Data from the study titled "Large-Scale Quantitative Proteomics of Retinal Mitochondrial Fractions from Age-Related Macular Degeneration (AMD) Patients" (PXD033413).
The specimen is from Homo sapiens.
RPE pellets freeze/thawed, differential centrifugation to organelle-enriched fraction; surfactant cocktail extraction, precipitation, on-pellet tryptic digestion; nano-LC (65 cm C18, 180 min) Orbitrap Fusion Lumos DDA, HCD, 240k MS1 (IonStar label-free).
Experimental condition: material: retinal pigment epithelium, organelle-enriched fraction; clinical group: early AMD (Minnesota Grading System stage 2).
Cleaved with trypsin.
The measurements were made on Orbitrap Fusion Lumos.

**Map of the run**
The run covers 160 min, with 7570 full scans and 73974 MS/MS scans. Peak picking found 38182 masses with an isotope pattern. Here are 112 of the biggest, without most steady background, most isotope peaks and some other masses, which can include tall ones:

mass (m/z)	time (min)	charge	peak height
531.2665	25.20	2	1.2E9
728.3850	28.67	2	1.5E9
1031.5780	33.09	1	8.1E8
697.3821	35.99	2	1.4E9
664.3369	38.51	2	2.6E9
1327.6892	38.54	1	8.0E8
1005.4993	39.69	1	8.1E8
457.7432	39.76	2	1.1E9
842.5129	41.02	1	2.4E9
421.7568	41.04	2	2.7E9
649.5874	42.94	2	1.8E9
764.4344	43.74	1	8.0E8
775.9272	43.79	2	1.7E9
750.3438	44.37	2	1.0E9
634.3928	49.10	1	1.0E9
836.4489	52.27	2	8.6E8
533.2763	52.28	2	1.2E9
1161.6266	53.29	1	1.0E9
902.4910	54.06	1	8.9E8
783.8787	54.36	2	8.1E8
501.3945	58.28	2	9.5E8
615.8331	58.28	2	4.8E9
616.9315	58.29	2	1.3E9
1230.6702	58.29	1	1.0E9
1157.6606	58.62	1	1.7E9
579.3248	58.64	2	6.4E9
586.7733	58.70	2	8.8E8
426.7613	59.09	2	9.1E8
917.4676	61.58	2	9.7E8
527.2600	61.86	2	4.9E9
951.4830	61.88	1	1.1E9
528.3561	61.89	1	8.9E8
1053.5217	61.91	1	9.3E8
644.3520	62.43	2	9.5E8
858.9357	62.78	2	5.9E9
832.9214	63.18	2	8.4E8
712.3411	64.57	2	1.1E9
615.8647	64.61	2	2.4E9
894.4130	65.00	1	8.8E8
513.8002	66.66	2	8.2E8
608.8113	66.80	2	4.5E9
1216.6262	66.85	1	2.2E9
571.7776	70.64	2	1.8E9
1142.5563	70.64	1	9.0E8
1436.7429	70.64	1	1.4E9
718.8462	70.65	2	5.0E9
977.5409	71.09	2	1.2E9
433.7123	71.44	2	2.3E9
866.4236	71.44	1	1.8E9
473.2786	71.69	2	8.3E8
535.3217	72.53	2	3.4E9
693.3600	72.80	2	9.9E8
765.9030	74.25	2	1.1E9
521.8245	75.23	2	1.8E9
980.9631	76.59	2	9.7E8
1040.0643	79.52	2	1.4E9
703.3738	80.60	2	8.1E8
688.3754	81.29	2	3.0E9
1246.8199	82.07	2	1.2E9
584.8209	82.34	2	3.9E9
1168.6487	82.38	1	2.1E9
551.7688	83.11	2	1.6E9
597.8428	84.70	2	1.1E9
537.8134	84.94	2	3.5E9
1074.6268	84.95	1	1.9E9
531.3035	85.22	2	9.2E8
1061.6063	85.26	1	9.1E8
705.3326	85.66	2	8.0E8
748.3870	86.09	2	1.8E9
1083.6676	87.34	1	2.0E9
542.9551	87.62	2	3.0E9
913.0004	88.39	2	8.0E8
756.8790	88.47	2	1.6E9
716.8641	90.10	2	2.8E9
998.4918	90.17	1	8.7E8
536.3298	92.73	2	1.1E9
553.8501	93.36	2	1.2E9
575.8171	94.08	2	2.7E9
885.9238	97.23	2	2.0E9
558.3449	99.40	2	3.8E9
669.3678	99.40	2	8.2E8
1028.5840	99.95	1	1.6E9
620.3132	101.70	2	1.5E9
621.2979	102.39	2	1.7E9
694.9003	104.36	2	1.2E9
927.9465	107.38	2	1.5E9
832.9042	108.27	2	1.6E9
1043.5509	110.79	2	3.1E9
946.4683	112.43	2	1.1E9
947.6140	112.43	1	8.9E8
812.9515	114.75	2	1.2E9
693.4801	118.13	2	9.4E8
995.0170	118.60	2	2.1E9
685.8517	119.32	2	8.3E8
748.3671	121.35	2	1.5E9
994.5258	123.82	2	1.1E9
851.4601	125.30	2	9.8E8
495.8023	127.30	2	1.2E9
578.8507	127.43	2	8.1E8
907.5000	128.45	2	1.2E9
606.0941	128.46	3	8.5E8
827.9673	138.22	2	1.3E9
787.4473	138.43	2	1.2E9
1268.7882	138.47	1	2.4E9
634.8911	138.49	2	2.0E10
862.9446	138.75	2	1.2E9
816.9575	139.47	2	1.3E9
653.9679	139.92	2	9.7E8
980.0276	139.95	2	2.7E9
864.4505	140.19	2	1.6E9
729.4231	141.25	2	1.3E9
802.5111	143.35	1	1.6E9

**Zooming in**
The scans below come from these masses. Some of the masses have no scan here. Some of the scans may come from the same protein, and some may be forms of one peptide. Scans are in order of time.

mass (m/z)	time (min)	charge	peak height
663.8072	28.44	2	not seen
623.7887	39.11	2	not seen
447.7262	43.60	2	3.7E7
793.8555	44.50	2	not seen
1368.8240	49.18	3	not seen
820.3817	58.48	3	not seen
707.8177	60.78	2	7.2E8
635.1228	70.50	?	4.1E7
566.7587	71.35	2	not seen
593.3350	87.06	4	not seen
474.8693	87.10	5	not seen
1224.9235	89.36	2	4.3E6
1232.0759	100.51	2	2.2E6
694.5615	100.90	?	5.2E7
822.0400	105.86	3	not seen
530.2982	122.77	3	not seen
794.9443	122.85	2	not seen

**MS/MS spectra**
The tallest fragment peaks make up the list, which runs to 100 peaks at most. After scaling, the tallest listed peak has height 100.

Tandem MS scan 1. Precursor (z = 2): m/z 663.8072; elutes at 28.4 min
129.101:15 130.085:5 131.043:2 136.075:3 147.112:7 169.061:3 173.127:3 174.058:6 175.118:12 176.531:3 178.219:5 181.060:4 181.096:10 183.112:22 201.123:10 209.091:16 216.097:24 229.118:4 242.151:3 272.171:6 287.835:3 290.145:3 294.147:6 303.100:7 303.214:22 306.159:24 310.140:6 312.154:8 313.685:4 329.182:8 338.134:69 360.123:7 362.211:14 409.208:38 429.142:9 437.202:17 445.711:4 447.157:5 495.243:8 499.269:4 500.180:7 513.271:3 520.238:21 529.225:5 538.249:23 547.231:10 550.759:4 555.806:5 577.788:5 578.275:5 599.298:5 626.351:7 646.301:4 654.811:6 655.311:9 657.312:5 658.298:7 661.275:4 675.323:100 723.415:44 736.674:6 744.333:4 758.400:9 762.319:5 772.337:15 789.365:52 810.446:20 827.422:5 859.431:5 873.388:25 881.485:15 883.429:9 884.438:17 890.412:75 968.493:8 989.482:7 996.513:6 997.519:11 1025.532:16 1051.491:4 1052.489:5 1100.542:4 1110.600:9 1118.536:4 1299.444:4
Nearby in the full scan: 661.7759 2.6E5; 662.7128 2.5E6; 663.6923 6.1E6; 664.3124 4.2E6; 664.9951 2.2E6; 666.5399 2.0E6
Assignment: (pyro)-QPEVTNPC(cam)DRK
Match confidence: very high
Protein: Prolow-density lipoprotein receptor-related protein 1 (LRP1, Q07954)
Fragment annotation: 147.112 [y1], 303.214 [y2], 578.275 [y4], 675.323 [y5], 789.365 [y6], 890.412 [y7], 445.711 [y7^2], 989.482 [y8], 495.243 [y8^2], 209.091 [b2], 338.134 [b3], 437.202 [b4], 538.249 [b5], 129.101 [y1-H2O], 130.085 [y1-NH3], 657.312 [y5-H2O], 658.298 [y5-NH3], 772.337 [y6-NH3], 873.388 [y7-NH3], 550.759 [y9-H2O^2], 520.238 [b5-H2O], 181.096 [a2], 310.140 [a3], 409.208 [a4], 173.127 [VT-CO internal], 183.112 [VT-H2O internal], 201.123 [VT internal], 216.097 [TN internal], 229.118 [EV internal]

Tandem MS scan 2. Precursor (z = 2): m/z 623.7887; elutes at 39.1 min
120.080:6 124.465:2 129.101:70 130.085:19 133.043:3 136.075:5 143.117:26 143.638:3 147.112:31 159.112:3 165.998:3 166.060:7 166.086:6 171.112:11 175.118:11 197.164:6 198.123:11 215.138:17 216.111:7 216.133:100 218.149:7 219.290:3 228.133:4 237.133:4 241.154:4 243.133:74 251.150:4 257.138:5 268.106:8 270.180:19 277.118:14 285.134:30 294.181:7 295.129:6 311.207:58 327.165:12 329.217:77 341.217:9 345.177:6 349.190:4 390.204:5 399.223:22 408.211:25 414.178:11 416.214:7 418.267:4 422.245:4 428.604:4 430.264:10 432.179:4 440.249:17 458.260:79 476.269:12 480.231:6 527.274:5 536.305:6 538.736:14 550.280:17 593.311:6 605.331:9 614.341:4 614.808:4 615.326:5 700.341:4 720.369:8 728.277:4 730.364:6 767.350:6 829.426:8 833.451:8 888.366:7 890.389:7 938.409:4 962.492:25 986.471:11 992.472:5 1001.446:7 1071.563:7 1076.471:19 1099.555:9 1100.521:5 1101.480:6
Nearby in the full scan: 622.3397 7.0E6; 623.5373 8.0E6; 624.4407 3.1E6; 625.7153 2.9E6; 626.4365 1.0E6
Assignment: GLGEC(cam)HLMMAK
Match confidence: very high
Protein: Superkiller complex protein 3 (SKIC3, Q6PGP7)
Fragment annotation: 147.112 [y1], 218.149 [y2], 349.190 [y3], 480.231 [y4], 593.311 [y5], 730.364 [y6], 890.389 [y7], 1076.471 [y9], 538.736 [y9^2], 171.112 [b2], 228.133 [b3], 767.350 [b7], 129.101 [y1-H2O], 130.085 [y1-NH3], 1001.446 [y8-H2O], 143.117 [a2], 133.043 [imm(C(cam))]

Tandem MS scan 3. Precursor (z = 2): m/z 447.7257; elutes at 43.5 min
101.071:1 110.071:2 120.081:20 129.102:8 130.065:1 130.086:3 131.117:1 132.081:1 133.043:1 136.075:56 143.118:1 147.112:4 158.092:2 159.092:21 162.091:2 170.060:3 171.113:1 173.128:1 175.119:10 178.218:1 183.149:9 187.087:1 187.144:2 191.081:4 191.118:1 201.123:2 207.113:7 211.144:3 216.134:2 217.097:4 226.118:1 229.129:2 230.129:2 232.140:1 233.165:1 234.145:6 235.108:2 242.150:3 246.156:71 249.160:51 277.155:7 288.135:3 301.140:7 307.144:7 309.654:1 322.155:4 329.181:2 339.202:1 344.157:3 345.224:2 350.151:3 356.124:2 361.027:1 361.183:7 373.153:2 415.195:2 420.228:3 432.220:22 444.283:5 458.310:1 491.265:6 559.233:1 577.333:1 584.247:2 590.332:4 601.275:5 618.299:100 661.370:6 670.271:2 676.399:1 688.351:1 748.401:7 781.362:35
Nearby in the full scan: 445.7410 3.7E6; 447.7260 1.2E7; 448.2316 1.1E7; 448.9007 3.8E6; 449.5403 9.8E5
Assignment: IYWADAR
Match confidence: very high
Protein: Prolow-density lipoprotein receptor-related protein 1 (LRP1, Q07954)
Fragment annotation: 175.119 [y1], 246.156 [y2], 361.183 [y3], 432.220 [y4], 618.299 [y5], 309.654 [y5^2], 781.362 [y6], 277.155 [b2], 158.092 [y1-NH3], 229.129 [y2-NH3], 344.157 [y3-NH3], 415.195 [y4-NH3], 601.275 [y5-NH3], 301.140 [y5-NH3^2], 249.160 [a2], 322.155 [YW-CO internal], 350.151 [YW internal], 373.153 [WAD internal], 136.075 [imm(Y)], 159.092 [imm(W)]
Further peaks fit a co-eluting peptide: FSAVALC(cam)K/2 at m/z 448.24, with 147.112 [y1], 235.108 [b2], 307.144 [y2], 420.228 [y3], 491.265 [y4], 590.332 [y5], 661.370 [y6], 748.401 [y7]

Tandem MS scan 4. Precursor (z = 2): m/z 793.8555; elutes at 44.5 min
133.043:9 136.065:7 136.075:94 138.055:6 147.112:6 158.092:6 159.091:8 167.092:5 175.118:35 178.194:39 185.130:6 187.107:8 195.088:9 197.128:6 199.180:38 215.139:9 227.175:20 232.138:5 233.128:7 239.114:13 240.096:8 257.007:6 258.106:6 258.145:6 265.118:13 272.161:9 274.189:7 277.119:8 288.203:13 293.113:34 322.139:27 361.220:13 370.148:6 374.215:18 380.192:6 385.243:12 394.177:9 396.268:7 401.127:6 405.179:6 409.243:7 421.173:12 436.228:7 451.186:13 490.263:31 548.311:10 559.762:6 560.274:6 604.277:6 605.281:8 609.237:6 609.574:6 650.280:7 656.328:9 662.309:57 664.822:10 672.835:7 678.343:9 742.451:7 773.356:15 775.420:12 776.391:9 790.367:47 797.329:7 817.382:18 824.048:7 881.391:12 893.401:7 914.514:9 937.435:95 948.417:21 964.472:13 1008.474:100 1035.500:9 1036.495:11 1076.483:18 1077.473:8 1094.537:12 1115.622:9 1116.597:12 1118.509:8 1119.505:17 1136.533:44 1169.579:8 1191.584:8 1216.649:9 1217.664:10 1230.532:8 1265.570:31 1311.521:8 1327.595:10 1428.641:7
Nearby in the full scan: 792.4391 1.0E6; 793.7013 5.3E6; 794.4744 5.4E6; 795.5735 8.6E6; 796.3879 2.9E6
Assignment: SAYEQAFQGDESVR
Match confidence: very high
Protein: Prolow-density lipoprotein receptor-related protein 1 (LRP1, Q07954)
Fragment annotation: 175.118 [y1], 274.189 [y2], 361.220 [y3], 490.263 [y4], 605.281 [y5], 662.309 [y6], 790.367 [y7], 937.435 [y8], 1008.474 [y9], 1136.533 [y10], 1265.570 [y11], 1428.641 [y12], 322.139 [b3], 451.186 [b4], 650.280 [b6], 158.092 [y1-NH3], 1118.509 [y10-H2O], 1119.505 [y10-NH3], 559.762 [y10-H2O^2], 187.107 [SV internal], 240.096 [EQ-H2O internal], 258.106 [EQ internal], 265.118 [YE-CO internal], 293.113 [YE internal], 421.173 [YEQ internal], 136.075 [imm(Y)]

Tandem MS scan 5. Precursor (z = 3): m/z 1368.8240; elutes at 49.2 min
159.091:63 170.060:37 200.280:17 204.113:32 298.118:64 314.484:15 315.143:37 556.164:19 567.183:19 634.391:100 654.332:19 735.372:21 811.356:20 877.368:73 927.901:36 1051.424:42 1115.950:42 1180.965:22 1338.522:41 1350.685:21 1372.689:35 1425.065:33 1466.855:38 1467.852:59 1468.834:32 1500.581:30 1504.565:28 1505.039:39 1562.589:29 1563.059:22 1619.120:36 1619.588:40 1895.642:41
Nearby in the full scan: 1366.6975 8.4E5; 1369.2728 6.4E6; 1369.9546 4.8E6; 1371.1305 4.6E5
Assignment: WQC(cam)DYDNDC(cam)GDNSDEESC(cam)TPRPC(cam)SESEFSC(cam)ANGR
Match confidence: high
Protein: Prolow-density lipoprotein receptor-related protein 1 (LRP1, Q07954)
Fragment annotation: 811.356 [y7], 1500.581 [y13], 877.368 [y15^2], 927.901 [y16^2], 1051.424 [y18^2], 1115.950 [y19^2], 1338.522 [y23^2], 1504.565 [y26^2], 1619.120 [y28^2], 1895.642 [y32^2], 315.143 [b2], 298.118 [b2-NH3], 567.183 [QC(cam)DY internal], 159.091 [imm(W)]

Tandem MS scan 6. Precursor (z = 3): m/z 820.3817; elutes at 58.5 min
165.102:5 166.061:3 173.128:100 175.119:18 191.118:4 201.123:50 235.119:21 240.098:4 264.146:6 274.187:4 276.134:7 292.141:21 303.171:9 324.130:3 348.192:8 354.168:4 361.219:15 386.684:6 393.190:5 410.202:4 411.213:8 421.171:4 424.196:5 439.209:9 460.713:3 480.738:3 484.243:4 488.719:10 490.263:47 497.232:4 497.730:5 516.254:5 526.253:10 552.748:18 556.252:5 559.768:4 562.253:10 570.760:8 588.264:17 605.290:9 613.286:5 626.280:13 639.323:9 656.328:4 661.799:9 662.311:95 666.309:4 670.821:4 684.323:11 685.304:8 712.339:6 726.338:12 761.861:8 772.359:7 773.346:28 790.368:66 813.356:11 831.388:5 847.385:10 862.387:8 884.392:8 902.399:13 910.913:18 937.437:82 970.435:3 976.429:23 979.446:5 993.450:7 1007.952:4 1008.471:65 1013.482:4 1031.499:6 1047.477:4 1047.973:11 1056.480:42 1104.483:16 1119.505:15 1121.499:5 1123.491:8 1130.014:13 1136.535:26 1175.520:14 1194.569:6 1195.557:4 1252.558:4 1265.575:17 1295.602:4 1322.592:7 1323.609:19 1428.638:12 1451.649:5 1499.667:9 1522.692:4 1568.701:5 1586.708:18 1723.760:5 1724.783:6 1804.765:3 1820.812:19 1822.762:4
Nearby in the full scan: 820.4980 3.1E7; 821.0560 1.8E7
Compared with scan 4, the neutral mass is about 872.43 Da heavier. Recurring here: that scan's y5, y6, y7, y8, y9, y10, y11 and y12. Shifted by that mass: that scan's b3 to 1194.569 (b11 here), b4 to 1323.609 (b12 here).
Assignment: SLFPGHPHSAYEQAFQGDESVR
Match confidence: very high
Protein: Prolow-density lipoprotein receptor-related protein 1 (LRP1, Q07954)
Fragment annotation: 175.119 [y1], 274.187 [y2], 361.219 [y3], 490.263 [y4], 605.290 [y5], 662.311 [y6], 790.368 [y7], 937.437 [y8], 1008.471 [y9], 1136.535 [y10], 1265.575 [y11], 1428.638 [y12], 1499.667 [y13], 1586.708 [y14], 1723.760 [y15], 862.387 [y15^2], 1820.812 [y16], 910.913 [y16^2], 979.446 [y17^2], 1007.952 [y18^2], 1056.480 [y19^2], 1130.014 [y20^2], 201.123 [b2], 348.192 [b3], 639.323 [b6], 480.738 [b9^2], 1031.499 [b10], 516.254 [b10^2], 1194.569 [b11], 1323.609 [b12], 726.338 [b13^2], 761.861 [b14^2], 588.264 [y5-NH3], 772.359 [y7-H2O], 773.346 [y7-NH3], 386.684 [y7-H2O^2], 460.713 [y8-NH3^2], 1119.505 [y10-NH3], 559.768 [y10-H2O^2], 1568.701 [y14-H2O], 902.399 [y16-NH3^2], 970.435 [y17-H2O^2], 1047.477 [y19-H2O^2], 1047.973 [y19-NH3^2], 1121.499 [y20-NH3^2], 173.128 [a2], 235.119 [HP internal], 276.134 [FQ internal], 292.141 [PGH internal], 393.190 [PHSA internal], 421.171 [YEQ internal], 439.209 [FPGH internal], 526.253 [PGHPH internal], 556.252 [PHSAY internal], 613.286 [PGHPHS internal]

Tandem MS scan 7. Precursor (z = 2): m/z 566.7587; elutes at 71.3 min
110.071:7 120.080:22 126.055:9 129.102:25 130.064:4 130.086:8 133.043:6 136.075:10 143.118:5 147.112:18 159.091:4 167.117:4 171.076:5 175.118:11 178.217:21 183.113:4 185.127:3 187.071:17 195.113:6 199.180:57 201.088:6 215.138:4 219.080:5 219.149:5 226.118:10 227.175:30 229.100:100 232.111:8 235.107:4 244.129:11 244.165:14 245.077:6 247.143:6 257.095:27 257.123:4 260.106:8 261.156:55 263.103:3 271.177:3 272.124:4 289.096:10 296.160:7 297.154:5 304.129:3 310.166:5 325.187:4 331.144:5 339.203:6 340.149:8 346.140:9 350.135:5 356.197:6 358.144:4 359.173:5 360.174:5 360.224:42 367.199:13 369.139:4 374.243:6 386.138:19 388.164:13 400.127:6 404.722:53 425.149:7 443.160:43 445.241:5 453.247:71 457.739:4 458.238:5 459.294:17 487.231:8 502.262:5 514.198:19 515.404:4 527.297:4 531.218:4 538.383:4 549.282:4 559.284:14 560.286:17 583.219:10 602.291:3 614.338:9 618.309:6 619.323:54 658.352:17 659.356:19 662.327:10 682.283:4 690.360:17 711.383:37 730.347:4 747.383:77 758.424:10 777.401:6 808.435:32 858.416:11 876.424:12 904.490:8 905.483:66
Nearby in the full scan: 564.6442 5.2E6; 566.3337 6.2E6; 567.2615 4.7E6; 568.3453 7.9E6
Assignment: C(pyrocam)LEGAC(cam)VVNK
Match confidence: moderate
Protein: Prolow-density lipoprotein receptor-related protein 1 (LRP1, Q07954), if the peptide is right
Fragment annotation: 147.112 [y1], 261.156 [y2], 360.224 [y3], 459.294 [y4], 619.323 [y5], 310.166 [y5^2], 690.360 [y6], 747.383 [y7], 876.424 [y8], 257.095 [b2], 386.138 [b3], 443.160 [b4], 514.198 [b5], 129.102 [y1-H2O], 130.086 [y1-NH3], 244.129 [y2-NH3], 602.291 [y5-NH3], 858.416 [y8-H2O], 425.149 [b4-H2O], 229.100 [a2], 358.144 [a3], 289.096 [GAC(cam) internal], 331.144 [AC(cam)V internal], 359.173 [C(cam)VV internal], 388.164 [GAC(cam)V internal], 133.043 [imm(C(cam))]

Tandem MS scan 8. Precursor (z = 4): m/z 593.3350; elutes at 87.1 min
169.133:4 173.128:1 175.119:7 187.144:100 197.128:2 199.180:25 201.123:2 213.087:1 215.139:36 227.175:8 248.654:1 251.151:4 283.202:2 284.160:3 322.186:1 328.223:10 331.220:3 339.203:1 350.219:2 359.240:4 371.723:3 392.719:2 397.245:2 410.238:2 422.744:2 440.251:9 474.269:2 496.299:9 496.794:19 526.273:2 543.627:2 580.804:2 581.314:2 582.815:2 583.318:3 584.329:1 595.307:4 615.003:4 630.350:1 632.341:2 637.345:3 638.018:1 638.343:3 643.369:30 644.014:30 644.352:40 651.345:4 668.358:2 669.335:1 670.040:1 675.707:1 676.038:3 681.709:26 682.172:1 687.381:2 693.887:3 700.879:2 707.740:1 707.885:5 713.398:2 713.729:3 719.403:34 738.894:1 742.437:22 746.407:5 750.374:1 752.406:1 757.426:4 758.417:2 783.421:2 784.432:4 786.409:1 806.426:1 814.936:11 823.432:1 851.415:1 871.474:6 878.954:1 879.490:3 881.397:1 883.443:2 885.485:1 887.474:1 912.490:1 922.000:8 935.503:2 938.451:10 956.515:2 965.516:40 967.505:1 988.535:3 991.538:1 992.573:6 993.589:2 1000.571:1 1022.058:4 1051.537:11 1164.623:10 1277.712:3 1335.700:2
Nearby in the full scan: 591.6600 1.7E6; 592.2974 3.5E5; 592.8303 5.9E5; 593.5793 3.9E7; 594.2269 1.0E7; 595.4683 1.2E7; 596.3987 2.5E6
Assignment: TLLISTLHRPMDLHVFHALR
Match confidence: very high
Protein: Prolow-density lipoprotein receptor-related protein 1 (LRP1, Q07954)
Fragment annotation: 175.119 [y1], 359.240 [y3], 496.299 [y4], 248.654 [y4^2], 643.369 [y5], 322.186 [y5^2], 742.437 [y6], 371.723 [y6^2], 879.490 [y7], 440.251 [y7^2], 992.573 [y8], 496.794 [y8^2], 1335.700 [y11], 668.358 [y11^2], 871.474 [y14^2], 581.314 [y14^3], 922.000 [y15^2], 615.003 [y15^3], 965.516 [y16^2], 644.014 [y16^3], 1022.058 [y17^2], 681.709 [y17^3], 719.403 [y18^3], 215.139 [b2], 328.223 [b3], 956.515 [y16-H2O^2], 197.128 [b2-H2O], 187.144 [a2], 173.128 [IS-CO internal], 199.180 [LL-CO internal], 201.123 [IS internal], 227.175 [LL internal], 251.151 [LH internal], 350.219 [LHV internal], 644.352 [y16^3 iso1]

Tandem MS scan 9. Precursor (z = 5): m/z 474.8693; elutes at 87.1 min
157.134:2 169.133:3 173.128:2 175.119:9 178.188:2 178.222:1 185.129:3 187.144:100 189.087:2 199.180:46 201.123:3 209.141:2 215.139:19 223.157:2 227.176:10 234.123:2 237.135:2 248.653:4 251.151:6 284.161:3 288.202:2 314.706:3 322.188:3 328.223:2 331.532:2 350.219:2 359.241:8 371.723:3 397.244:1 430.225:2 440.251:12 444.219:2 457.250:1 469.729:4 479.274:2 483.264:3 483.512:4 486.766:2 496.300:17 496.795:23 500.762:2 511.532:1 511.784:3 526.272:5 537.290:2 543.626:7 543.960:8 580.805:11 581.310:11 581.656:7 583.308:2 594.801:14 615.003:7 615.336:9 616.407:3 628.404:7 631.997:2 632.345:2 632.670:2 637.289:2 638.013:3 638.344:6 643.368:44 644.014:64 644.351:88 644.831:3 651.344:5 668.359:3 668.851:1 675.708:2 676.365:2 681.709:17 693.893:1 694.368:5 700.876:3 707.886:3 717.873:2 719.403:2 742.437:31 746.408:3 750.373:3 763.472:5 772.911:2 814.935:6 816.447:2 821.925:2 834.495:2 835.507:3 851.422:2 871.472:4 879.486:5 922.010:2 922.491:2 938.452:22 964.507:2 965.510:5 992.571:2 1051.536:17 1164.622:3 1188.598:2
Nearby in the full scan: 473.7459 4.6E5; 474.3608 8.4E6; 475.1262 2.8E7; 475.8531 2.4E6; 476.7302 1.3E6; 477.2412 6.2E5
Same neutral mass as scan 8, in a different charge state and at about the same time. Shared peaks include scan 8's y11^2, y14^2, y15^2, y15^3, y16^2, y16^3, y17^3 and y18^3.
Assignment: TLLISTLHRPMDLHVFHALR
Match confidence: very high
Protein: Prolow-density lipoprotein receptor-related protein 1 (LRP1, Q07954)
Fragment annotation: 175.119 [y1], 288.202 [y2], 359.241 [y3], 496.300 [y4], 248.653 [y4^2], 643.368 [y5], 322.188 [y5^2], 742.437 [y6], 371.723 [y6^2], 879.486 [y7], 440.251 [y7^2], 992.571 [y8], 496.795 [y8^2], 331.532 [y8^3], 668.359 [y11^2], 871.472 [y14^2], 922.010 [y15^2], 615.003 [y15^3], 965.510 [y16^2], 644.014 [y16^3], 681.709 [y17^3], 719.403 [y18^3], 215.139 [b2], 328.223 [b3], 479.274 [y4-NH3], 187.144 [a2], 157.134 [AL-CO internal], 173.128 [IS-CO internal], 185.129 [AL internal], 189.087 [ST internal], 199.180 [LL-CO internal], 201.123 [IS internal], 209.141 [HV-CO internal], 223.157 [LH-CO internal], 227.176 [LL internal], 237.135 [HV internal], 251.151 [LH internal], 350.219 [LHV internal], 615.336 [y15^3 iso1], 644.351 [y16^3 iso1]

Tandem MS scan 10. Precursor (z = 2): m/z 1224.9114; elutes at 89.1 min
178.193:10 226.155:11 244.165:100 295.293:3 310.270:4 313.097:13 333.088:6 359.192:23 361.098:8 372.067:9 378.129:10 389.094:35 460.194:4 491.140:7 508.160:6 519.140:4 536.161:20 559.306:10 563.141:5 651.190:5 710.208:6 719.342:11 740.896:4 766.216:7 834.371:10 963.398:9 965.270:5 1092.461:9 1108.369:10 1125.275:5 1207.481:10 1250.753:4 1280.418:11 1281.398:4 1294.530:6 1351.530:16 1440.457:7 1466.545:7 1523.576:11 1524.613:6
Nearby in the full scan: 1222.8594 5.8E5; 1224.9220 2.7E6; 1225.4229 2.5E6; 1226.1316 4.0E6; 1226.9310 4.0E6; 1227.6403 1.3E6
Assignment: C(cam)N(-nh3)MFDDC(cam)GDGSDEEDC(cam)SIDPK
Match confidence: moderate
Protein: Prolow-density lipoprotein receptor-related protein 1 (LRP1, Q07954), if the peptide is right
Fragment annotation: 244.165 [y2], 359.192 [y3], 559.306 [y5], 719.342 [y6], 834.371 [y7], 963.398 [y8], 1092.461 [y9], 1207.481 [y10], 1351.530 [y12], 1466.545 [y13], 1523.576 [y14], 389.094 [b3], 536.161 [b4], 651.190 [b5], 766.216 [b6], 226.155 [y2-H2O], 372.067 [b3-NH3], 519.140 [b4-NH3], 965.270 [b8-H2O], 361.098 [a3], 333.088 [DC(cam)G internal], 378.129 [FDD internal]

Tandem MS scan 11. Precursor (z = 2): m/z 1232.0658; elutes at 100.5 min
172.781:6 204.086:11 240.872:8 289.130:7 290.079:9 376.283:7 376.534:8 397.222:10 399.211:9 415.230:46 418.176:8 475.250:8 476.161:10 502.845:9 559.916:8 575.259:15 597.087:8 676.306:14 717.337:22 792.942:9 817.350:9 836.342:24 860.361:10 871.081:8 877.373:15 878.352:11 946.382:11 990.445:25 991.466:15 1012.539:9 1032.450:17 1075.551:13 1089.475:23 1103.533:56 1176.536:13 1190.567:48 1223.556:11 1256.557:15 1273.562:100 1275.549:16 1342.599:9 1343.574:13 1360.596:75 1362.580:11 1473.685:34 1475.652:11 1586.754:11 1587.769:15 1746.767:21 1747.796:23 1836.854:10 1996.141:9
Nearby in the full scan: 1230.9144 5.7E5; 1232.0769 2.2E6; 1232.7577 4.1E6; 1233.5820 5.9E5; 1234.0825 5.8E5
Assignment: KC(cam)EWLC(cam)LLSPSGPVC(cam)TC(cam)PNGK
Match confidence: very high
Protein: Prolow-density lipoprotein receptor-related protein 1 (LRP1, Q07954)
Fragment annotation: 415.230 [y4], 575.259 [y5], 676.306 [y6], 836.342 [y7], 1032.450 [y9], 1089.475 [y10], 1176.536 [y11], 1273.562 [y12], 1360.596 [y13], 1473.685 [y14], 1586.754 [y15], 1746.767 [y16], 289.130 [b2], 418.176 [b3], 717.337 [b5], 877.373 [b6], 990.445 [b7], 1103.533 [b8], 1190.567 [b9], 1256.557 [y12-NH3], 1342.599 [y13-H2O], 1343.574 [y13-NH3], 1223.556 [parent-NH3^2], 290.079 [C(cam)E internal], 476.161 [C(cam)EW internal], 1587.769 [y15 iso1]

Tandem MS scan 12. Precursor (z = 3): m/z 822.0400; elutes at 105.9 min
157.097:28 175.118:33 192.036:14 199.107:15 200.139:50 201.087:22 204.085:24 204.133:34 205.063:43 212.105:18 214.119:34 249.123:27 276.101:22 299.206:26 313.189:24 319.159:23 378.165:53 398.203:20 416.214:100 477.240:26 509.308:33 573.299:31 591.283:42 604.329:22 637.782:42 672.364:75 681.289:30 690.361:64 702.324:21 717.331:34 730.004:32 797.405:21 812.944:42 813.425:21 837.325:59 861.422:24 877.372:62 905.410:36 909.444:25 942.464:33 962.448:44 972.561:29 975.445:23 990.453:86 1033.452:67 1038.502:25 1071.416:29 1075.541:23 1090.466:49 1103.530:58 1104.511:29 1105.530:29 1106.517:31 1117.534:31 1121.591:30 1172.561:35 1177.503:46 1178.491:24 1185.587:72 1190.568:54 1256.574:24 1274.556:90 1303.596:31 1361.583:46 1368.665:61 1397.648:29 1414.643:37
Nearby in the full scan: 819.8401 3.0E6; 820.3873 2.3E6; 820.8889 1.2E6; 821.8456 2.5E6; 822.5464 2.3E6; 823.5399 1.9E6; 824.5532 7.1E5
Against scan 11, this peptide measures about 0.98 Da heavier. Recurring here: scan 11's b5, b6, b7, b8 and b9. Moved by the same mass: that scan's y4 to 416.214, y7 to 837.325, y9 to 1033.452, y10 to 1090.466, y11 to 1177.503.
Assignment: KC(cam)EWLC(cam)LLSPSGPVC(cam)TC(cam)PN(deam)GK
Match confidence: very high
Protein: Prolow-density lipoprotein receptor-related protein 1 (LRP1, Q07954)
Fragment annotation: 204.133 [y2], 319.159 [y3], 416.214 [y4], 837.325 [y7], 1033.452 [y9], 1090.466 [y10], 1177.503 [y11], 1274.556 [y12], 637.782 [y12^2], 1361.583 [y13], 681.289 [y13^2], 717.331 [b5], 877.372 [b6], 990.453 [b7], 1103.530 [b8], 1190.568 [b9], 398.203 [y4-H2O], 1172.561 [b9-H2O], 1414.643 [b12-NH3], 1075.541 [a8]

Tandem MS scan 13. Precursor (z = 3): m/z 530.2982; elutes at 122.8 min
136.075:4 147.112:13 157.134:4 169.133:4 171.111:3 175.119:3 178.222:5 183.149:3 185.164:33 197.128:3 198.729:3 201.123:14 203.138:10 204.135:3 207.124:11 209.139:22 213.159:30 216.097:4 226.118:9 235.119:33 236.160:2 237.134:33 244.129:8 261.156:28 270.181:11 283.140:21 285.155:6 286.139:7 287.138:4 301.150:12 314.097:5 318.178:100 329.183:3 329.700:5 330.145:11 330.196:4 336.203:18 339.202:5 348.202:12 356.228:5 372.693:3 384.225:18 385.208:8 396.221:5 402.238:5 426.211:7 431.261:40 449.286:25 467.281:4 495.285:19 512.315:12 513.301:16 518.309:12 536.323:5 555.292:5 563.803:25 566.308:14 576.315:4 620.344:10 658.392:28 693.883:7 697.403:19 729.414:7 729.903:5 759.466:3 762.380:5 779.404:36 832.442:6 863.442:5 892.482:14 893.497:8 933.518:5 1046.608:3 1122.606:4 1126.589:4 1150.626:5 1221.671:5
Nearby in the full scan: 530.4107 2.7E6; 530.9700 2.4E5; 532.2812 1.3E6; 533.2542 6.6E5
Assignment: HVVLSQDIPHIFAL
Match confidence: very high
Protein: Prolow-density lipoprotein receptor-related protein 1 (LRP1, Q07954)
Fragment annotation: 203.138 [y2], 697.403 [y6], 237.134 [b2], 336.203 [b3], 449.286 [b4], 536.323 [b5], 779.404 [b7], 892.482 [b8], 1126.589 [b10], 563.803 [b10^2], 620.344 [b11^2], 693.883 [b12^2], 1122.606 [y10-H2O], 518.309 [b5-H2O], 762.380 [b7-NH3], 555.292 [b10-NH3^2], 1221.671 [b11-H2O], 209.139 [a2], 329.183 [LSQ internal], 348.202 [IPH internal], 566.308 [PHIFA internal]

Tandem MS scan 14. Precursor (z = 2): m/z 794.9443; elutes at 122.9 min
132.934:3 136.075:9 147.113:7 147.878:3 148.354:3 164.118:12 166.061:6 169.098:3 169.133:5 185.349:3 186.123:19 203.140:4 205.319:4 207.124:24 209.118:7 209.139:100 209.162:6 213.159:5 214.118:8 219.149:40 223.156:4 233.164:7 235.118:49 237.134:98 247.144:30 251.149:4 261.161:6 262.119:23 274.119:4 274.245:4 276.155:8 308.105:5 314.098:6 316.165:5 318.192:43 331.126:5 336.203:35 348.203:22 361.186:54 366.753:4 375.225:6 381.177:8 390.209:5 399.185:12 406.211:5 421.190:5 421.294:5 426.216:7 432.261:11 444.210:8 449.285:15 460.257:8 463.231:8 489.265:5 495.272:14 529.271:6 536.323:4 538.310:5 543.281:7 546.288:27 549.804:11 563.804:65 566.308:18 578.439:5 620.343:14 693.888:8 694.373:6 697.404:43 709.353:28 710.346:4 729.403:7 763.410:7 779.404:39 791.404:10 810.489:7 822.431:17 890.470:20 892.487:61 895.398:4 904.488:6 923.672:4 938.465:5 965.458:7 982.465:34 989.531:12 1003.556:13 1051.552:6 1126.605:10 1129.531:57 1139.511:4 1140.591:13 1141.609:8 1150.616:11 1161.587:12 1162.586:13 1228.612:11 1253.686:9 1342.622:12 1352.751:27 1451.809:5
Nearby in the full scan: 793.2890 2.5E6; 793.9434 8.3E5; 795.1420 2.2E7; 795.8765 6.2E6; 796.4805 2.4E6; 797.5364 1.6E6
The same neutral mass as scan 13, at another charge and at about the same time. Shared peaks include that scan's b7, b8, b10, b10^2, b11^2, b12^2, y2 and y6.
Assignment: HVVLSQDIPHIFAL
Match confidence: very high
Protein: Prolow-density lipoprotein receptor-related protein 1 (LRP1, Q07954)
Fragment annotation: 203.140 [y2], 697.404 [y6], 810.489 [y7], 1140.591 [y10], 1253.686 [y11], 1352.751 [y12], 1451.809 [y13], 237.134 [b2], 336.203 [b3], 449.285 [b4], 536.323 [b5], 779.404 [b7], 390.209 [b7^2], 892.487 [b8], 989.531 [b9], 495.272 [b9^2], 1126.605 [b10], 563.804 [b10^2], 620.343 [b11^2], 693.888 [b12^2], 729.403 [b13^2], 318.192 [b3-H2O], 209.139 [a2], 421.294 [a4], 207.124 [PH-CO internal], 213.159 [VL internal], 223.156 [HI-CO internal], 233.164 [IF-CO internal], 235.118 [PH internal], 251.149 [HI internal], 261.161 [IF internal], 331.126 [SQD internal], 348.203 [IPH internal], 444.210 [LSQD internal], 463.231 [DIPH internal], 566.308 [PHIFA internal]

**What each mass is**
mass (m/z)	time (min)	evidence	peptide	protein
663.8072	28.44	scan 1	(pyro)-QPEVTNPC(cam)DRK	LRP1
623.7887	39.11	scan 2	GLGEC(cam)HLMMAK	SKIC3
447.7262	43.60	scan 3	IYWADAR	LRP1
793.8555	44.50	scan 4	SAYEQAFQGDESVR	LRP1
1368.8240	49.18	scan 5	WQC(cam)DYDNDC(cam)GDNSDEESC(cam)TPRPC(cam)SESEFSC(cam)ANGR	LRP1
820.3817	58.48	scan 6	SLFPGHPHSAYEQAFQGDESVR	LRP1
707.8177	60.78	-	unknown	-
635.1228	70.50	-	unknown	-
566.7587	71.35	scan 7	C(pyrocam)LEGAC(cam)VVNK (uncertain)	LRP1, if the peptide is right
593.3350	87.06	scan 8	TLLISTLHRPMDLHVFHALR	LRP1
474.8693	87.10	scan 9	TLLISTLHRPMDLHVFHALR	LRP1
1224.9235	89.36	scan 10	C(cam)N(-nh3)MFDDC(cam)GDGSDEEDC(cam)SIDPK (uncertain)	LRP1, if the peptide is right
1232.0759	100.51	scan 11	KC(cam)EWLC(cam)LLSPSGPVC(cam)TC(cam)PNGK	LRP1
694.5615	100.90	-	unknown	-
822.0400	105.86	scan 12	KC(cam)EWLC(cam)LLSPSGPVC(cam)TC(cam)PN(deam)GK	LRP1
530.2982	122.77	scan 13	HVVLSQDIPHIFAL	LRP1
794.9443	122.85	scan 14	HVVLSQDIPHIFAL	LRP1

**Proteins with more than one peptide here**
- Scans 1, 3, 4, 5, 6, 8, 9, 11, 12, 13 and 14: 8 peptides of Prolow-density lipoprotein receptor-related protein 1 (LRP1, Q07954). These scans cover residues 3203-3209, 3224-3237, 3266-3285, 3553-3586, 3880-3901 and 4144-4175 of its 4544 residues. Scans 7 and 10 may belong here too.